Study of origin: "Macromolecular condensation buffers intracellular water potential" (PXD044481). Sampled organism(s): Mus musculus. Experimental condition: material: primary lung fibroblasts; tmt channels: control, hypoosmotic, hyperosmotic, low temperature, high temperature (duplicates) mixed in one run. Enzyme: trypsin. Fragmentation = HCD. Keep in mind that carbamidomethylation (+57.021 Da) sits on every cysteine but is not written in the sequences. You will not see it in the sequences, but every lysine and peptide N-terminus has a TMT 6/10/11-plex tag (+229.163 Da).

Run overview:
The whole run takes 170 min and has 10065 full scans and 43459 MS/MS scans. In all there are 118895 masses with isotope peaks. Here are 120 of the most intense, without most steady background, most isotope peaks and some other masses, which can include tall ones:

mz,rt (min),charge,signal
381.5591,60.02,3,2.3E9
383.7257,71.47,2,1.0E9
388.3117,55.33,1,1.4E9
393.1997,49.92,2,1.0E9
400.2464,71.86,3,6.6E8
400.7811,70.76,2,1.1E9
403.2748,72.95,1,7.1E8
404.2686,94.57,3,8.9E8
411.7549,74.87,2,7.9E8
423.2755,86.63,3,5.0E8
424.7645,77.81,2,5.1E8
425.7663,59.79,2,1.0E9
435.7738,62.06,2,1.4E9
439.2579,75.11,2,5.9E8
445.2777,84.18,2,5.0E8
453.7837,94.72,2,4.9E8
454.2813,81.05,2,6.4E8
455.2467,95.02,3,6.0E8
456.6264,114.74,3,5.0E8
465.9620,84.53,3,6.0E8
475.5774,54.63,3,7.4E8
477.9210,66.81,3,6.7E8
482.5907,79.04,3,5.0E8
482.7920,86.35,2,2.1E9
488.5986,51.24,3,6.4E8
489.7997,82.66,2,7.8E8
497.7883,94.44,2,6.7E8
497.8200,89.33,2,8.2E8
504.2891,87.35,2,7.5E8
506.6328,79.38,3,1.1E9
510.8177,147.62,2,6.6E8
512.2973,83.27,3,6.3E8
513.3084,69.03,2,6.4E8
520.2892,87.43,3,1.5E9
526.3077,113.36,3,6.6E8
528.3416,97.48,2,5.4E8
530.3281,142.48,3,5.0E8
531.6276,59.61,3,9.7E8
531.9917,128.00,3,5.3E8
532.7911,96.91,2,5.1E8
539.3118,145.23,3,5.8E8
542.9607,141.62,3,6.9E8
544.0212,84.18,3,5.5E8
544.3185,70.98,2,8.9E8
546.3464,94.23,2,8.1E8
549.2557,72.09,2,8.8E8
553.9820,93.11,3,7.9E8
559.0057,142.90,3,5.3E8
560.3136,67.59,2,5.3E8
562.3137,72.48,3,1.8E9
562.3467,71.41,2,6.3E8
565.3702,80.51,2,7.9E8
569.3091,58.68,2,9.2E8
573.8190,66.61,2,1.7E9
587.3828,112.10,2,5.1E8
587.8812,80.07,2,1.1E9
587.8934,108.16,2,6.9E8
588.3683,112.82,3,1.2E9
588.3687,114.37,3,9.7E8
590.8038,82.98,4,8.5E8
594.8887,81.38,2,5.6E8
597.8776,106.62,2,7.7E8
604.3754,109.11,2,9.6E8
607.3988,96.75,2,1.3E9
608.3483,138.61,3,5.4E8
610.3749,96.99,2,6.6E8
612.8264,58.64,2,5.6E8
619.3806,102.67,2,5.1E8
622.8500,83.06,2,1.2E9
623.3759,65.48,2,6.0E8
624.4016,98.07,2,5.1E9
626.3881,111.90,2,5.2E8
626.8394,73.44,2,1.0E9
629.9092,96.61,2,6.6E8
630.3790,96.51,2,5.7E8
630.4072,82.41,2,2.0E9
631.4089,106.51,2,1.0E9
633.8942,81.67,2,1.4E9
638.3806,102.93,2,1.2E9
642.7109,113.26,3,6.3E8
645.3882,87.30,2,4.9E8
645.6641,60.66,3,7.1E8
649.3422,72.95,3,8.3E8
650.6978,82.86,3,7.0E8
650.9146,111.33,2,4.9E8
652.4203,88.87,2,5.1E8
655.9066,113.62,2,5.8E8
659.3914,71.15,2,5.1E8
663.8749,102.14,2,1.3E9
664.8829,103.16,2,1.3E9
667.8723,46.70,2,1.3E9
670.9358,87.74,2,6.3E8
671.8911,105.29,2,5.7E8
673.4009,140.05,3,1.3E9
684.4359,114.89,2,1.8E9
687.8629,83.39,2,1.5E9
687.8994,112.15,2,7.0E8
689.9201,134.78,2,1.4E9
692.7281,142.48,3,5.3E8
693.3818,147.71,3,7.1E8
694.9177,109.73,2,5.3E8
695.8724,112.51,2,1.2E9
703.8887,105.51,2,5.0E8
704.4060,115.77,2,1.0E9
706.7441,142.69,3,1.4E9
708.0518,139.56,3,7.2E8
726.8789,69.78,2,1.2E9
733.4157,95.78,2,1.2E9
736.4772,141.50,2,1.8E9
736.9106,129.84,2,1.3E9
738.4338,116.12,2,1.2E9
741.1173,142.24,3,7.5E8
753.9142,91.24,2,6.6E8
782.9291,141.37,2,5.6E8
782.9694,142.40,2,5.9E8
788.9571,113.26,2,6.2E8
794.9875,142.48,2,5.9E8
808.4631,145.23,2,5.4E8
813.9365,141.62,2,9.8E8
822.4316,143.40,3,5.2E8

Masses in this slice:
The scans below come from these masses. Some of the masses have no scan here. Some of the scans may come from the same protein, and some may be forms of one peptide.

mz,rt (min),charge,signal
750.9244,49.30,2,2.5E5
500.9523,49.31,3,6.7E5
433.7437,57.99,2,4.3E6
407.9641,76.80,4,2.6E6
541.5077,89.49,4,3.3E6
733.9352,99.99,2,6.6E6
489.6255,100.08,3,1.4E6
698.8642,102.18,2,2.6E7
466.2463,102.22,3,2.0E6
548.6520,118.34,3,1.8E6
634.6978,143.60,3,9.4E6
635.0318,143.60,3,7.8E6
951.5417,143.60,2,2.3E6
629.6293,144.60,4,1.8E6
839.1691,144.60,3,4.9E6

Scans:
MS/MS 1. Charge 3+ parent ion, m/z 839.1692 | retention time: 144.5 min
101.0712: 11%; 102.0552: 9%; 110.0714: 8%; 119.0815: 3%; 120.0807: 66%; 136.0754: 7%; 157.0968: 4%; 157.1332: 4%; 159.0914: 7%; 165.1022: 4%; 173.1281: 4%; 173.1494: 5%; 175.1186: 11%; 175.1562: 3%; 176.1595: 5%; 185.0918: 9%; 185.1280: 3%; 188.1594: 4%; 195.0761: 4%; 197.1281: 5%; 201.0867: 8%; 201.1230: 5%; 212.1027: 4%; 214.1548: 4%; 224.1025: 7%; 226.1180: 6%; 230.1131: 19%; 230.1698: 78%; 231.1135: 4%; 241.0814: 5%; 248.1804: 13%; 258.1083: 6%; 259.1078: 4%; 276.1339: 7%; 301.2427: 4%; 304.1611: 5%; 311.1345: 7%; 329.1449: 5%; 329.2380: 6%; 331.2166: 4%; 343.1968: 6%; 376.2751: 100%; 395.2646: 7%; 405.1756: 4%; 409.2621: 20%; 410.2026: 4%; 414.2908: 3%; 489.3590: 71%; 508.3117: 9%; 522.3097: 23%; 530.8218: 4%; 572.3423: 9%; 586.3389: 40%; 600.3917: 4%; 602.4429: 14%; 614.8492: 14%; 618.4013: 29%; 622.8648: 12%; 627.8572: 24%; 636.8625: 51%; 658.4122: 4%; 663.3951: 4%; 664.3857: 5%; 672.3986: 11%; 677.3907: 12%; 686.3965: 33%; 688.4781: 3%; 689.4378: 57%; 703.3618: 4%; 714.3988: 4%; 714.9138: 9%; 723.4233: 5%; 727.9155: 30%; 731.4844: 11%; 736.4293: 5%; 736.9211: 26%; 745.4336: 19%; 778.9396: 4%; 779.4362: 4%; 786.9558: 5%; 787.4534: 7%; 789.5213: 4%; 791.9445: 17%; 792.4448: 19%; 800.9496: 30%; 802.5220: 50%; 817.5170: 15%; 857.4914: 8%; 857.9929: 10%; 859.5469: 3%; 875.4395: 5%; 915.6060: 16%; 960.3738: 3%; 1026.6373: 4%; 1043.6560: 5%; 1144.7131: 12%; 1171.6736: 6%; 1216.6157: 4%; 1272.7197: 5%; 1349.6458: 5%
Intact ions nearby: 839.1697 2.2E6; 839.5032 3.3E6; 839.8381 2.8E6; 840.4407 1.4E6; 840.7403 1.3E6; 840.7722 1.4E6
Sequence: TKEPEQTVTQILAELK
How sure: 0.99
Protein: Coiled-coil domain-containing protein 186 (Ccdc186, Q8C9S4)
Ion assignments: 101.07 Imm-Q | 102.06 Imm-E | 157.13 int LA-CO | 173.13 int TV-CO | 185.13 int LA | 201.09 int AE | 201.12 int TV | 212.10 int QT-H2O | 230.11 int QT | 230.17 tag ion | 258.11 int EQ | 331.22 b1 | 343.20 int TQI | 376.28 y1 | 409.26 b3++ | 489.36 y2 | 522.31 b5++ | 586.34 b6++ | 600.39 y3-H2O | 618.40 y3 | 627.86 b7-H2O++ | 636.86 b7++ | 677.39 b8-H2O++ | 686.40 b8++ | 688.48 b2 | 689.44 y4 | 727.92 b9-H2O++ | 736.92 b9++ | 789.52 a3 | 791.94 b10-H2O++ | 792.44 b10-H2O++ iso1 | 800.95 b10++ | 802.52 y5 | 817.52 b3 | 857.49 b11++ | 857.99 b11++ iso1 | 915.61 y6 | 1026.64 y7-NH3 | 1043.66 y7 | 1144.71 y8 | 1171.67 b6 | 1272.72 b7

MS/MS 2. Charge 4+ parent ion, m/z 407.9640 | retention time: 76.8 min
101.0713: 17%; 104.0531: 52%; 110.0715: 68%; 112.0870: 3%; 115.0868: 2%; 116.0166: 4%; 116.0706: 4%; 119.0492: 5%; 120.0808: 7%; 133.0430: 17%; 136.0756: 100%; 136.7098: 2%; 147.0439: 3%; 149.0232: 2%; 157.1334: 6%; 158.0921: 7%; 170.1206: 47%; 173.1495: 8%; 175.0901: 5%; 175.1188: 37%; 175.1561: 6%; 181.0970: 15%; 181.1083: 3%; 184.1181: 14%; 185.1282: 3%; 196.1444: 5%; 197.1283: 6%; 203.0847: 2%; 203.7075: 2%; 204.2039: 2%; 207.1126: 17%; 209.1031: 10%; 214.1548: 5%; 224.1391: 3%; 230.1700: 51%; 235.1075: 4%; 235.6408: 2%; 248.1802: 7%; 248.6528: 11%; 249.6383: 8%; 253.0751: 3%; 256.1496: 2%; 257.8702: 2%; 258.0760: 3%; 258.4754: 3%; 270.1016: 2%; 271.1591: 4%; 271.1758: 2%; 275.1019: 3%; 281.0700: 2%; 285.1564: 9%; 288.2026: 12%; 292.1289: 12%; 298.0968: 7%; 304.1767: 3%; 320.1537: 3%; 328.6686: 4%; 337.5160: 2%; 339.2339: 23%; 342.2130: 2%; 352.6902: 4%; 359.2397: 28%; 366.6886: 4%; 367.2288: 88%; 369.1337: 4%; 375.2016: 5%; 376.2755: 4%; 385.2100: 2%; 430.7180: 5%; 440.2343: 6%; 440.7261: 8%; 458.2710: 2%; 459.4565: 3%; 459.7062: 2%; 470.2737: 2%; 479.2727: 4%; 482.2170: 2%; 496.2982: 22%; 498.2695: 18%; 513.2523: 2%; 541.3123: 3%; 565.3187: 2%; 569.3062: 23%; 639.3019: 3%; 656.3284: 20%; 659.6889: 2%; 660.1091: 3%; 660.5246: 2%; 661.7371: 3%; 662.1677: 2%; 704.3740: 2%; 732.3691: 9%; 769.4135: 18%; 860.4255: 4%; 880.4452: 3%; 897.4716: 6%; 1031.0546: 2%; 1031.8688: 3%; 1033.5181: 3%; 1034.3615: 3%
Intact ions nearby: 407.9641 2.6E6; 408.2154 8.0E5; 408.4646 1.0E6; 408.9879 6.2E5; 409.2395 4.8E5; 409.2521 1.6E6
Sequence: HMAYQLCHALR
How sure: 0.99
Protein: Dual specificity protein kinase CLK3 (Clk3, O35492)
Ion assignments: 101.07 Imm-Q | 104.05 Imm-M | 110.07 Imm-H | 112.09 Imm-R-NH3 | 133.04 Imm-C(cam) | 136.08 Imm-Y | 157.13 int AL-CO | 158.09 y1-NH3 | 175.09 int MA-CO | 175.12 y1 | 181.11 int HA-CO | 184.12 b1++ | 185.13 int AL | 203.08 int MA | 207.11 int AY-CO | 209.10 int HA | 230.17 tag ion | 235.11 int AY | 248.65 y4++ | 249.64 b2++ | 270.10 int CH-CO | 271.18 y2-NH3 | 285.16 b3++ | 288.20 y2 | 292.13 int YQ | 298.10 int CH | 320.15 y5-NH3++ | 328.67 y5++ | 339.23 a1 | 342.21 y3-NH3 | 359.24 y3 | 366.69 b4++ | 367.23 b1 | 369.13 int CHA | 385.21 y6++ | 430.72 b5++ | 440.73 y7-NH3++ | 470.27 a2 | 479.27 y4-NH3 | 482.22 int LCHA | 496.30 y4 | 498.27 b2 | 541.31 a3 | 569.31 b3 | 639.30 y5-NH3 | 656.33 y5 | 704.37 a4 | 732.37 b4 | 769.41 y6 | 860.43 b5 | 880.45 y7-NH3 | 897.47 y7

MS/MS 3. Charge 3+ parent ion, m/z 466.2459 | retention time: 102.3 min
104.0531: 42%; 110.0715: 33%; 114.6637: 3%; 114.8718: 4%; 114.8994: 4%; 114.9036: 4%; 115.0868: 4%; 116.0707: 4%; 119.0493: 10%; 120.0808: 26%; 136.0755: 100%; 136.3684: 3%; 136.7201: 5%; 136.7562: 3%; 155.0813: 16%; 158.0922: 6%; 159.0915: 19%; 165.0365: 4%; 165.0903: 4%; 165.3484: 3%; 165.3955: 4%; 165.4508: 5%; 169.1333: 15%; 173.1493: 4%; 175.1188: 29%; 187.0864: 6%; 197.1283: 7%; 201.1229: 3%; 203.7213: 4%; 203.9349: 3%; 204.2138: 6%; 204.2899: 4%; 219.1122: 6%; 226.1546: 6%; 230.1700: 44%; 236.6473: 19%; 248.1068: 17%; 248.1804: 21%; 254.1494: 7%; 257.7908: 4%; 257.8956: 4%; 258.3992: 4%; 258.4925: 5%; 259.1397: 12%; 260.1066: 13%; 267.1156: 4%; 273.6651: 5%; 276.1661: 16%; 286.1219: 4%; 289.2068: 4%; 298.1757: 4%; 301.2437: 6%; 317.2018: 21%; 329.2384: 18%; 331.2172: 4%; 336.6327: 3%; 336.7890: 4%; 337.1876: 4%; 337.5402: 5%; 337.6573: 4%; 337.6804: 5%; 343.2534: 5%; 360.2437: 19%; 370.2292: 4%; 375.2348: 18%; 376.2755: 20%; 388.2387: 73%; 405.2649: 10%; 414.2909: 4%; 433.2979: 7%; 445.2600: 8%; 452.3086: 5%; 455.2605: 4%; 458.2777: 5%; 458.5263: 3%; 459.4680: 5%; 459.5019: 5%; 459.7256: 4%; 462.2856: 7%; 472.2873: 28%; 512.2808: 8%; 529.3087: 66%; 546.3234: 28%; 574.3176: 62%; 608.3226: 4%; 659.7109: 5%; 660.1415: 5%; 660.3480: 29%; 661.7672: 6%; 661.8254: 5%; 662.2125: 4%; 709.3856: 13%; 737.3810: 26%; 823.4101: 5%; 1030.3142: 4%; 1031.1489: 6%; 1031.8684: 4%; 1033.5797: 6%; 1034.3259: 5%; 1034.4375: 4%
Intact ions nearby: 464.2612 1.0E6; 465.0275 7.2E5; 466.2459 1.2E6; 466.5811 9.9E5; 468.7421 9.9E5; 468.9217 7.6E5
Sequence: SAWYMGPVTR
How sure: 0.99
Protein: Crk-like protein (Crkl, P47941)
Ion assignments: 104.05 Imm-M | 136.08 Imm-Y | 155.08 int GP | 158.09 y1-NH3 | 159.09 Imm-W | 169.13 int PV-CO | 175.12 y1 | 197.13 int PV | 201.12 int VT | 230.17 tag ion | 236.65 y4++ | 254.15 int GPV | 259.14 y2-NH3 | 276.17 y2 | 286.12 int MGP | 289.21 a1 | 298.18 int PVT | 317.20 b1 | 360.24 a2 | 370.23 b2-H2O | 375.23 y3 | 388.24 b2 | 455.26 y4-NH3 | 472.29 y4 | 512.28 y5-NH3 | 529.31 y5 | 546.32 a3 | 574.32 b3 | 660.35 y6 | 709.39 a4 | 737.38 b4 | 823.41 y7

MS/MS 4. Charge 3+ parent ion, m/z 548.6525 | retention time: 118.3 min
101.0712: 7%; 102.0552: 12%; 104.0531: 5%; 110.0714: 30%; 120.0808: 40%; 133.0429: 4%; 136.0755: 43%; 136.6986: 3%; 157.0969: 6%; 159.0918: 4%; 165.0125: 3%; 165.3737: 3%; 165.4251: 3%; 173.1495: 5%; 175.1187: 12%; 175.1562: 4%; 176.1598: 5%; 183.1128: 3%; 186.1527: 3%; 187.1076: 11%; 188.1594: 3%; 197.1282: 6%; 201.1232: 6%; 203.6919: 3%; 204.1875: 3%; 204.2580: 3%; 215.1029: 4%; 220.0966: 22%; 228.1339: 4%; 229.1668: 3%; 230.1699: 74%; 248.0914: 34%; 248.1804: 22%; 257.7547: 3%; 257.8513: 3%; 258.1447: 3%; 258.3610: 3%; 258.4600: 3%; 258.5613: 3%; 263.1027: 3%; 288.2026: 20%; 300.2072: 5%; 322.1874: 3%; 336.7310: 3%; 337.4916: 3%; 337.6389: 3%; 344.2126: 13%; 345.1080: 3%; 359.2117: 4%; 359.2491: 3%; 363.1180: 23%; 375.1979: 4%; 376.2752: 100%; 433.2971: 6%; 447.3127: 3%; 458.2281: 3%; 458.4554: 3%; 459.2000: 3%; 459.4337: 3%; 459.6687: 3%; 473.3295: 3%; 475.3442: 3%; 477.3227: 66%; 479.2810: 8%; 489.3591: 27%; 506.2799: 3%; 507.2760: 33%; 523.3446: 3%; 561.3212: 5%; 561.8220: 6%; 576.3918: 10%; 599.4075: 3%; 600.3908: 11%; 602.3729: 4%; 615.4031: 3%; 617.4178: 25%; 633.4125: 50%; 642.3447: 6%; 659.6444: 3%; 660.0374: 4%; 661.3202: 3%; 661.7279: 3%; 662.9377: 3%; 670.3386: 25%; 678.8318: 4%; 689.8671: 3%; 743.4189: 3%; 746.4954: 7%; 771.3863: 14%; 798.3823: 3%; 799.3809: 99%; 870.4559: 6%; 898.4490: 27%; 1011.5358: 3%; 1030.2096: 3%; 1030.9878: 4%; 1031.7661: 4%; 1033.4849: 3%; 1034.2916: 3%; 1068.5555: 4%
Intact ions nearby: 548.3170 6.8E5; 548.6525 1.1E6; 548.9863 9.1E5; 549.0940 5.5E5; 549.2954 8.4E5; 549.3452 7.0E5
Sequence: NYYEVLGVTK
How sure: 0.99
Protein: DnaJ homolog subfamily B member 14 (Dnajb14, Q149L6)
Ion assignments: 102.06 Imm-E | 136.08 Imm-Y | 157.10 int GV | 183.11 int VT-H2O | 201.12 int VT | 230.17 tag ion | 258.14 int GVT | 344.21 b1 | 359.25 y1-NH3 | 376.28 y1 | 477.32 y2 | 479.28 a2 | 507.28 b2 | 576.39 y3 | 615.40 y4-H2O | 633.41 y4 | 642.34 a3 | 670.34 b3 | 746.50 y5 | 771.39 a4 | 799.38 b4 | 870.46 a5 | 898.45 b5 | 1011.54 b6 | 1068.56 b7

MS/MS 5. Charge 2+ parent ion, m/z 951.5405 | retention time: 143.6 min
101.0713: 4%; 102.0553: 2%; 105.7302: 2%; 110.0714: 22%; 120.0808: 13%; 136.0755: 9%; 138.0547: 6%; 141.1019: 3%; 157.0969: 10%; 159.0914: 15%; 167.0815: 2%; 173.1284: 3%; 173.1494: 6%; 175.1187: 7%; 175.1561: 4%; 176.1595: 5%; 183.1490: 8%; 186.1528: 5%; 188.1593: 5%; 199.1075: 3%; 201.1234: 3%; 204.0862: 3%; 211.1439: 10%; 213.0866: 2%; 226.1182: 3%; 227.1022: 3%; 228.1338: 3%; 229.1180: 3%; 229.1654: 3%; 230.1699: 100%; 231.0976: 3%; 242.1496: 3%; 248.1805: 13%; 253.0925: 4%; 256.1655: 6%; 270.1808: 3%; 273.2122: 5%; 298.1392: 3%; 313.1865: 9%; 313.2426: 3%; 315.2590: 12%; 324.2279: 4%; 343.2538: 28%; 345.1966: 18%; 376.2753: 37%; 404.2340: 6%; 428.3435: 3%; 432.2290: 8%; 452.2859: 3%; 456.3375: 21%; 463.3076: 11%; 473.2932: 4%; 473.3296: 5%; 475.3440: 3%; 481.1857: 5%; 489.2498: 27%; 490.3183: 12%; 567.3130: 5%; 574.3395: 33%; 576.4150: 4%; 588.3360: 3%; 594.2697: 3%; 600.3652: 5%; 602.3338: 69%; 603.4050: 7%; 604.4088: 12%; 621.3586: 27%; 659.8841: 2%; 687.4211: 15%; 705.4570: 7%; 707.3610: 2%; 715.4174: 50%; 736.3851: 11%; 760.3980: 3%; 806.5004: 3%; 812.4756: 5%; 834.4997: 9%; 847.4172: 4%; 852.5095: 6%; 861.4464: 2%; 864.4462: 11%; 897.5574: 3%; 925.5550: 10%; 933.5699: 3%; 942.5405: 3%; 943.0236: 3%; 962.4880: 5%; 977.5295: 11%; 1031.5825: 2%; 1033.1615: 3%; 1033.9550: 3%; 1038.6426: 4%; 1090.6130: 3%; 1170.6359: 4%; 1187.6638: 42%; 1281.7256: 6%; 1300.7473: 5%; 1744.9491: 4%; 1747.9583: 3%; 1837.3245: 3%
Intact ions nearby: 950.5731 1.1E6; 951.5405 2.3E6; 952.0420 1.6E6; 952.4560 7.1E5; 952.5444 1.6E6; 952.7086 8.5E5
Sequence: DSGLLPLLQDMNK
How sure: 0.99
Protein: SHC-transforming protein 1 (Shc1, P98083)
Ion assignments: 101.07 Imm-Q | 183.15 int LP-CO | 211.14 int LP | 230.17 tag ion | 242.15 int LQ | 324.23 int LLP | 345.20 b1 | 376.28 y1 | 404.23 a2 | 432.23 b2 | 452.29 int PLLQ | 473.29 y2-NH3 | 489.25 b3 | 490.32 y2 | 567.31 int PLLQD | 574.34 a4 | 602.33 b4 | 621.36 y3 | 687.42 a5 | 715.42 b5 | 736.39 y4 | 812.48 b6 | 847.42 y5-NH3 | 864.45 y5 | 897.56 a7 | 925.56 b7 | 942.54 p-H2O++ | 943.02 p-NH3++ | 977.53 y6 | 1038.64 b8 | 1090.61 y7 | 1170.64 y8-NH3 | 1187.66 y8 | 1281.73 b10 | 1300.75 y9

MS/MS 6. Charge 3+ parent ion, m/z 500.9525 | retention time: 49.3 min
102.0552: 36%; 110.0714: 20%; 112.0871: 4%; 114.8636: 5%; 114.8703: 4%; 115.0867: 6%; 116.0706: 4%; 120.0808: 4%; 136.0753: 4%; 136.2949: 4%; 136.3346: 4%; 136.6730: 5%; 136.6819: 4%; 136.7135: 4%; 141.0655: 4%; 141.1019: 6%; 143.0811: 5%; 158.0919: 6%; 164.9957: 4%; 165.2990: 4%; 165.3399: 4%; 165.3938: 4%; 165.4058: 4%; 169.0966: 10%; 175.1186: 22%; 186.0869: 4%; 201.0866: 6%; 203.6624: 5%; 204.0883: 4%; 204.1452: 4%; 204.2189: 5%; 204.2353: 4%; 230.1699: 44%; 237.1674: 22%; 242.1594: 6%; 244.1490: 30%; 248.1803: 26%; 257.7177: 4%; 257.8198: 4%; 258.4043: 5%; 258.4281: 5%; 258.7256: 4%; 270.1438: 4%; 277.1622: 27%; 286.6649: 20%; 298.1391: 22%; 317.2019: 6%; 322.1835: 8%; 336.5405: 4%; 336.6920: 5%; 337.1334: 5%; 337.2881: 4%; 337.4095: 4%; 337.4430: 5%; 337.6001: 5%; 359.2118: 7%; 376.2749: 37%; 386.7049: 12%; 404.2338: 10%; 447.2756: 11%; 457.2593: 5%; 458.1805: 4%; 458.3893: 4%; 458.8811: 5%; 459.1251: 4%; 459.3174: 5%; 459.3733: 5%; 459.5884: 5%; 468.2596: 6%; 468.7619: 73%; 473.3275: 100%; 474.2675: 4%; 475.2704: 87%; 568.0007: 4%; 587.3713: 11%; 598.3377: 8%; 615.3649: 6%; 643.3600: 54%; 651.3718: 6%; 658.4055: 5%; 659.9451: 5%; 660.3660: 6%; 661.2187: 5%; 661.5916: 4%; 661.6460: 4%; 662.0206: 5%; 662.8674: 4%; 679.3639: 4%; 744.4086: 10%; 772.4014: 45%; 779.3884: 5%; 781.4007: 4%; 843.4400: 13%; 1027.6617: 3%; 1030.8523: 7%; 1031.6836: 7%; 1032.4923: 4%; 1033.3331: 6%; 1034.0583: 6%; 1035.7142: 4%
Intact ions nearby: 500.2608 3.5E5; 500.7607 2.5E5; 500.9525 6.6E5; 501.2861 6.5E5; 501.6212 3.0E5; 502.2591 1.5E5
Sequence: SSAPAEAANPK
How sure: 0.99
Protein: Coiled-coil domain-containing protein 186 (Ccdc186, Q8C9S4)
Ion assignments: 102.06 Imm-E | 230.17 tag ion | 237.17 y2++ | 298.14 int PAE | 317.20 b1 | 376.27 y1 | 404.23 b2 | 447.28 a3 | 457.26 b3-H2O | 473.33 y2 | 475.27 b3 | 587.37 y3 | 615.36 a5 | 643.36 b5 | 658.41 y4 | 744.41 a6 | 772.40 b6 | 843.44 b7

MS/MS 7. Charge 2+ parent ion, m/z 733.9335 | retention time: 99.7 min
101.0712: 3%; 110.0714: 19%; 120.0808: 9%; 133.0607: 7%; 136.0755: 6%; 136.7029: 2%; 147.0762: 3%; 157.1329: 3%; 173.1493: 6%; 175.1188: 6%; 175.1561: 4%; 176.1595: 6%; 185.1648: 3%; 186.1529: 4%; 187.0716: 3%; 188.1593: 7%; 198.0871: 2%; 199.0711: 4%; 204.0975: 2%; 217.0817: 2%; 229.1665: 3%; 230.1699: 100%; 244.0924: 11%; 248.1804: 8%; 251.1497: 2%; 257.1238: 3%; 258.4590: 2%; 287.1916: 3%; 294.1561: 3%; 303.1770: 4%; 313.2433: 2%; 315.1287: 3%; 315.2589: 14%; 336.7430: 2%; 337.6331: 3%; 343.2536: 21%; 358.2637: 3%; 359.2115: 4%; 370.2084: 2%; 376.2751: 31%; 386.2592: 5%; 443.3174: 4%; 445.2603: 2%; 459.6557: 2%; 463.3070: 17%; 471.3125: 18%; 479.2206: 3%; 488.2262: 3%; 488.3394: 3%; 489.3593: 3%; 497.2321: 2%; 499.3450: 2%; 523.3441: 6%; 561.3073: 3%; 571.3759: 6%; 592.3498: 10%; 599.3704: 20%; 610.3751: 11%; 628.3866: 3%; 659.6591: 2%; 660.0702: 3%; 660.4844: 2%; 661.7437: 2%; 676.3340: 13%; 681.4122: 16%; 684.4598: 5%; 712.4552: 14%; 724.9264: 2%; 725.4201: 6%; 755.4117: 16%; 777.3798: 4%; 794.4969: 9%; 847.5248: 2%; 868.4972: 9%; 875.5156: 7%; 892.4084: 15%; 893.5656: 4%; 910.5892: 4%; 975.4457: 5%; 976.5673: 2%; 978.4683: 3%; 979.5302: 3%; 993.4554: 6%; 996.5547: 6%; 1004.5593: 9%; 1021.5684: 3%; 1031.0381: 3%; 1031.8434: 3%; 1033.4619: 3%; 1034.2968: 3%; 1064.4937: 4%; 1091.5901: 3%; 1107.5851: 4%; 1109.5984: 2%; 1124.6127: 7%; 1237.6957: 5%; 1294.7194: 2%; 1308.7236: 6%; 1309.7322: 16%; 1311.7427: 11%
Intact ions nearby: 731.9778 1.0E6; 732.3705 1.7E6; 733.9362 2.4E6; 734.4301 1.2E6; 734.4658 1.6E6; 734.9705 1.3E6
Sequence: LQQLYESK
How sure: 0.99
Protein: Coiled-coil domain-containing protein 186 (Ccdc186, Q8C9S4)
Ion assignments: 101.07 Imm-Q | 136.08 Imm-Y | 230.17 tag ion | 315.26 a1 | 343.25 b1 | 358.26 y1-H2O | 370.21 int QQL | 376.28 y1 | 443.32 a2 | 463.31 y2 | 471.31 b2 | 571.38 a3 | 592.35 y3 | 599.37 b3 | 684.46 a4 | 712.46 b4 | 724.93 p-H2O++ | 725.42 p-NH3++ | 755.41 y4 | 847.52 a5 | 868.50 y5 | 875.52 b5 | 976.57 a6 | 979.53 y6-NH3 | 996.55 y6 | 1004.56 b6 | 1091.59 b7 | 1107.59 y7-NH3 | 1124.61 y7

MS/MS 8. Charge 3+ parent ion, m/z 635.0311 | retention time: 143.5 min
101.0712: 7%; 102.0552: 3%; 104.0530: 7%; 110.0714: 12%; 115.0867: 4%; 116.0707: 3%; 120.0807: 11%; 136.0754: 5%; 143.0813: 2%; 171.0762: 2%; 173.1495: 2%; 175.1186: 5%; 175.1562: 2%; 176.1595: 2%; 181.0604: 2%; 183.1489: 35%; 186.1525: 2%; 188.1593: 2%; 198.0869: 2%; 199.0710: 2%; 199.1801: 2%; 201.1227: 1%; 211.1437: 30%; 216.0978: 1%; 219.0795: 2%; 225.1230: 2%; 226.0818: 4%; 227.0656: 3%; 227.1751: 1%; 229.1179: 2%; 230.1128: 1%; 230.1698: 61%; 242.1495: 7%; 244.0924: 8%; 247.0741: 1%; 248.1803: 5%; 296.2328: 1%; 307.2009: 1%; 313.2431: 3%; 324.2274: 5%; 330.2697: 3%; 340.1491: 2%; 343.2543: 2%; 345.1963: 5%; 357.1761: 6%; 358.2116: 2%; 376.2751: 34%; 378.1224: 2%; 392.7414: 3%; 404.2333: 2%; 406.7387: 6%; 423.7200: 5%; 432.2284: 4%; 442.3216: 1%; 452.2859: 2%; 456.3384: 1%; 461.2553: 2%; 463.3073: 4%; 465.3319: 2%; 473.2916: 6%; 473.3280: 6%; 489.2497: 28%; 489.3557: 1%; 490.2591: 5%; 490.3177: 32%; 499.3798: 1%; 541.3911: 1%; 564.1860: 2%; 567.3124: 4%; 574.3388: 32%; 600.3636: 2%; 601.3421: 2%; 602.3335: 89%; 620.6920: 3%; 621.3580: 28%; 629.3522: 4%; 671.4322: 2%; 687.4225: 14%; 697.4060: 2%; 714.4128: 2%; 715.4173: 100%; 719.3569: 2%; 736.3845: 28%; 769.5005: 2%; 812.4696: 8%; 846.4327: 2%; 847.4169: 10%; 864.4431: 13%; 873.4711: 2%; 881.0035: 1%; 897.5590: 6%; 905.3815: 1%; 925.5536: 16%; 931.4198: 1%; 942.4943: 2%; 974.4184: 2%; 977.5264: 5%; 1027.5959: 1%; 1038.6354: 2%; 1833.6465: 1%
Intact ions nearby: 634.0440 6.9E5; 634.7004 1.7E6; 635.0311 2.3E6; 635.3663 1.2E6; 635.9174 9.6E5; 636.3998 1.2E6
Sequence: DSGLLPLLQDMNK at M+1
How sure: 0.99
Protein: SHC-transforming protein 1 (Shc1, P98083)
Ion assignments: 101.07 Imm-Q | 104.05 Imm-M | 183.15 int LP-CO | 199.18 int LL-CO | 211.14 int LP | 216.10 int QD-CO | 219.08 int DM-CO | 227.18 int LL | 230.17 tag ion | 242.15 int LQ | 244.09 int QD | 247.07 int DM | 324.23 int LLP | 345.20 b1 | 357.18 int LQD | 376.28 y1 | 404.23 a2 | 423.72 y5-H2O++ | 432.23 b2 | 452.29 int PLLQ | 461.26 a3 | 473.29 y2-NH3 | 489.25 b3 | 490.32 y2 | 567.31 int PLLQD | 574.34 a4 | 602.33 b4 | 621.36 y3 | 687.42 a5 | 697.41 b5-H2O | 715.42 b5 | 719.36 y4-NH3 | 736.38 y4 | 812.47 b6 | 846.43 y5-H2O | 847.42 y5-NH3 | 864.44 y5 | 897.56 a7 | 925.55 b7 | 977.53 y6 | 1038.64 b8

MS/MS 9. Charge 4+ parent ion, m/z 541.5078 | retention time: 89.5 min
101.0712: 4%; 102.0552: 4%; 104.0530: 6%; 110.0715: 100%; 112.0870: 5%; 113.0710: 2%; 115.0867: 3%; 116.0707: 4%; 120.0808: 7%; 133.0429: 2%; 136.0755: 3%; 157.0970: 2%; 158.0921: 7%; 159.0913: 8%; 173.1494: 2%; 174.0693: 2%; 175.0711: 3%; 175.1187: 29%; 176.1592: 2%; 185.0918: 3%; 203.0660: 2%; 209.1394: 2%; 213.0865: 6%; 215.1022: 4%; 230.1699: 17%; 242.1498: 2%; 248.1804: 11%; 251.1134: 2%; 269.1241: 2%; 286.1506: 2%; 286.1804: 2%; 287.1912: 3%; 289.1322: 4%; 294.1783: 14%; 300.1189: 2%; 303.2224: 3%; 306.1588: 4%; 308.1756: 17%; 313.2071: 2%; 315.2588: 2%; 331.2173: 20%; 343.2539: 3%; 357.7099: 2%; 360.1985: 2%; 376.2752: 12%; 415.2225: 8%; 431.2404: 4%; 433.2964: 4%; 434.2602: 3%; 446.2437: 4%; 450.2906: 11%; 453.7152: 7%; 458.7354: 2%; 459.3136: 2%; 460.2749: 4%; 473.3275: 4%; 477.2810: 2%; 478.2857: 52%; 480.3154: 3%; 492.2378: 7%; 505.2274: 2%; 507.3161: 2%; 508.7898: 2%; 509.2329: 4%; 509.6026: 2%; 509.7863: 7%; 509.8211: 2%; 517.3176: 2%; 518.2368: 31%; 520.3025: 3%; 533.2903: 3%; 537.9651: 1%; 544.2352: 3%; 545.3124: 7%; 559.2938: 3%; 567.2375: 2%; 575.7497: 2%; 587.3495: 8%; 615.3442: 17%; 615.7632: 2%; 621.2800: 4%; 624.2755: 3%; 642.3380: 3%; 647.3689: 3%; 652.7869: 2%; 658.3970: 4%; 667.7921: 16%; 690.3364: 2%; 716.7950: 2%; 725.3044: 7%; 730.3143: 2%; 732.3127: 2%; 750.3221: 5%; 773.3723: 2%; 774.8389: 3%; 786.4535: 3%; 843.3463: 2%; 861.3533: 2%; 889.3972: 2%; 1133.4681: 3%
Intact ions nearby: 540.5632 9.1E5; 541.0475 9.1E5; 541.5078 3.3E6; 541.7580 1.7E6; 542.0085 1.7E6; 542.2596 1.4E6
Sequence: TFHVDSPDEREEWMR
How sure: 0.99
Protein: RAC-beta serine/threonine-protein kinase (Akt2, Q60823)
Ion assignments: 102.06 Imm-E | 104.05 Imm-M | 110.07 Imm-H | 112.09 Imm-R-NH3 | 120.08 Imm-F | 157.10 int SP-CO | 158.09 y1-NH3 | 159.09 Imm-W | 175.07 int DS-CO | 175.12 y1 | 185.09 int SP | 203.07 int DS | 213.09 int PD | 215.10 int VD | 230.17 tag ion | 286.15 int ER | 289.13 y2-NH3 | 300.12 int DSP | 303.22 a1 | 306.16 y2 | 308.18 b3++ | 331.22 b1 | 357.71 b4++ | 415.22 b5++ | 450.29 a2 | 453.72 y6++ | 458.74 b6++ | 460.27 b2-H2O | 478.29 b2 | 492.24 y3 | 509.23 y7-H2O++ | 518.24 y7++ | 544.24 int EREE | 567.24 y8-NH3++ | 575.75 y8++ | 587.35 a3 | 615.34 b3 | 615.76 y9-NH3++ | 621.28 y4 | 624.28 y9++ | 667.79 y10++ | 716.80 y11-NH3++ | 725.30 y11++ | 732.31 y5-H2O | 750.32 y5 | 774.84 y12++ | 889.40 y6-NH3 | 1133.47 y8-NH3

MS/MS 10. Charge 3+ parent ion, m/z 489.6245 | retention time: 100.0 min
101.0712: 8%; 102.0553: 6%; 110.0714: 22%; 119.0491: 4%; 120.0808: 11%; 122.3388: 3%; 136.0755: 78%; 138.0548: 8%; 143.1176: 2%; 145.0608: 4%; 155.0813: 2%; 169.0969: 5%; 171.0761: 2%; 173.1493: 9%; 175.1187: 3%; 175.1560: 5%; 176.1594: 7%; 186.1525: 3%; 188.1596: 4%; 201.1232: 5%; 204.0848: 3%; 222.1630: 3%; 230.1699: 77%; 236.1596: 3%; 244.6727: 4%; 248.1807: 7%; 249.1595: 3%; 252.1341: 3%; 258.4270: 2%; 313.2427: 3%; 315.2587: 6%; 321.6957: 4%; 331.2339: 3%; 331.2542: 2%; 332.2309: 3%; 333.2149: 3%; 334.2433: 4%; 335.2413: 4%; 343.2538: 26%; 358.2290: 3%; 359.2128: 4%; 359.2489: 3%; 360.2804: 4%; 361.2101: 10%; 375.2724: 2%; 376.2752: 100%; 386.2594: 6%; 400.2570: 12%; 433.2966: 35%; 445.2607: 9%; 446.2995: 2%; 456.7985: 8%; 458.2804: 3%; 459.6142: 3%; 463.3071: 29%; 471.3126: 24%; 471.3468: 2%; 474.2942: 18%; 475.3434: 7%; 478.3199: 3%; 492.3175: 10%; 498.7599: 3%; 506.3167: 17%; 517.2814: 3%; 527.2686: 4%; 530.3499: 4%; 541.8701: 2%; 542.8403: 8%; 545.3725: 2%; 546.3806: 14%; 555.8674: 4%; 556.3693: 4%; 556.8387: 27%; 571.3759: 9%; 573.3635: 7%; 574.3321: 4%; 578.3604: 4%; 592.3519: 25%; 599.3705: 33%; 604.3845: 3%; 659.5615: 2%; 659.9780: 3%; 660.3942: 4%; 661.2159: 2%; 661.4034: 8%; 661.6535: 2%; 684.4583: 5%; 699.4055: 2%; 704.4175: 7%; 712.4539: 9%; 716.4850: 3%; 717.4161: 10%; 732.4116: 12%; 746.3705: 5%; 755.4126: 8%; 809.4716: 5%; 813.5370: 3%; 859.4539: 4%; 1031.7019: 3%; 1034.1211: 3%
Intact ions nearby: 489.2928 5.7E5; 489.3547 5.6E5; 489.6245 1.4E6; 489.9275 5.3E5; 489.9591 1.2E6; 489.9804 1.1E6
Same neutral mass as scan 7, at another charge and at about the same time. The peaks in common include that scan's b1, b2, b3, b4, y1, y2, y3 and y4.
Sequence: LQQLYESK
How sure: 0.99
Protein: Coiled-coil domain-containing protein 186 (Ccdc186, Q8C9S4)
Ion assignments: 101.07 Imm-Q | 102.06 Imm-E | 136.08 Imm-Y | 230.17 tag ion | 315.26 a1 | 343.25 b1 | 359.25 y1-NH3 | 376.28 y1 | 463.31 y2 | 471.31 b2 | 571.38 a3 | 592.35 y3 | 599.37 b3 | 684.46 a4 | 712.45 b4 | 755.41 y4
Further peaks fit a co-eluting peptide: QSLPPGLAVK (3+, m/z 489.98): 445.26 b2 | 475.34 y2 | 546.38 y3 | 716.49 y5 | 809.47 b6 | 813.54 y6

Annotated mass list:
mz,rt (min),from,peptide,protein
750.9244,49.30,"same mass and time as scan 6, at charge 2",SSAPAEAANPK,Ccdc186
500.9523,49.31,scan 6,SSAPAEAANPK,Ccdc186
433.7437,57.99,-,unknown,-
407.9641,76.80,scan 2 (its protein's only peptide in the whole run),HMAYQLCHALR,Clk3 (rests on one peptide)
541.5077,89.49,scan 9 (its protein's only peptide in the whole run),TFHVDSPDEREEWMR,Akt2 (rests on one peptide)
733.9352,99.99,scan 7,LQQLYESK,Ccdc186
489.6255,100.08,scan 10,LQQLYESK,Ccdc186
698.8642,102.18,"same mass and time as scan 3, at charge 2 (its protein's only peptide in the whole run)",SAWYMGPVTR,Crkl (rests on one peptide)
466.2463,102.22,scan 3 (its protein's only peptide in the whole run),SAWYMGPVTR,Crkl (rests on one peptide)
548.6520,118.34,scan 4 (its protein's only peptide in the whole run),NYYEVLGVTK,Dnajb14 (rests on one peptide)
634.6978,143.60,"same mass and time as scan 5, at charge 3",DSGLLPLLQDMNK,Shc1
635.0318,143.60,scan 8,DSGLLPLLQDMNK at M+1,Shc1
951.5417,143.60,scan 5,DSGLLPLLQDMNK,Shc1
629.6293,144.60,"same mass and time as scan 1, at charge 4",TKEPEQTVTQILAELK,Ccdc186
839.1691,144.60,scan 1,TKEPEQTVTQILAELK,Ccdc186

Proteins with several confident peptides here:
- Scans 1, 6, 7 and 10: 3 peptides of Coiled-coil domain-containing protein 186 (Ccdc186, Q8C9S4). These scans cover residues 126-152 and 379-386 of its 917 residues.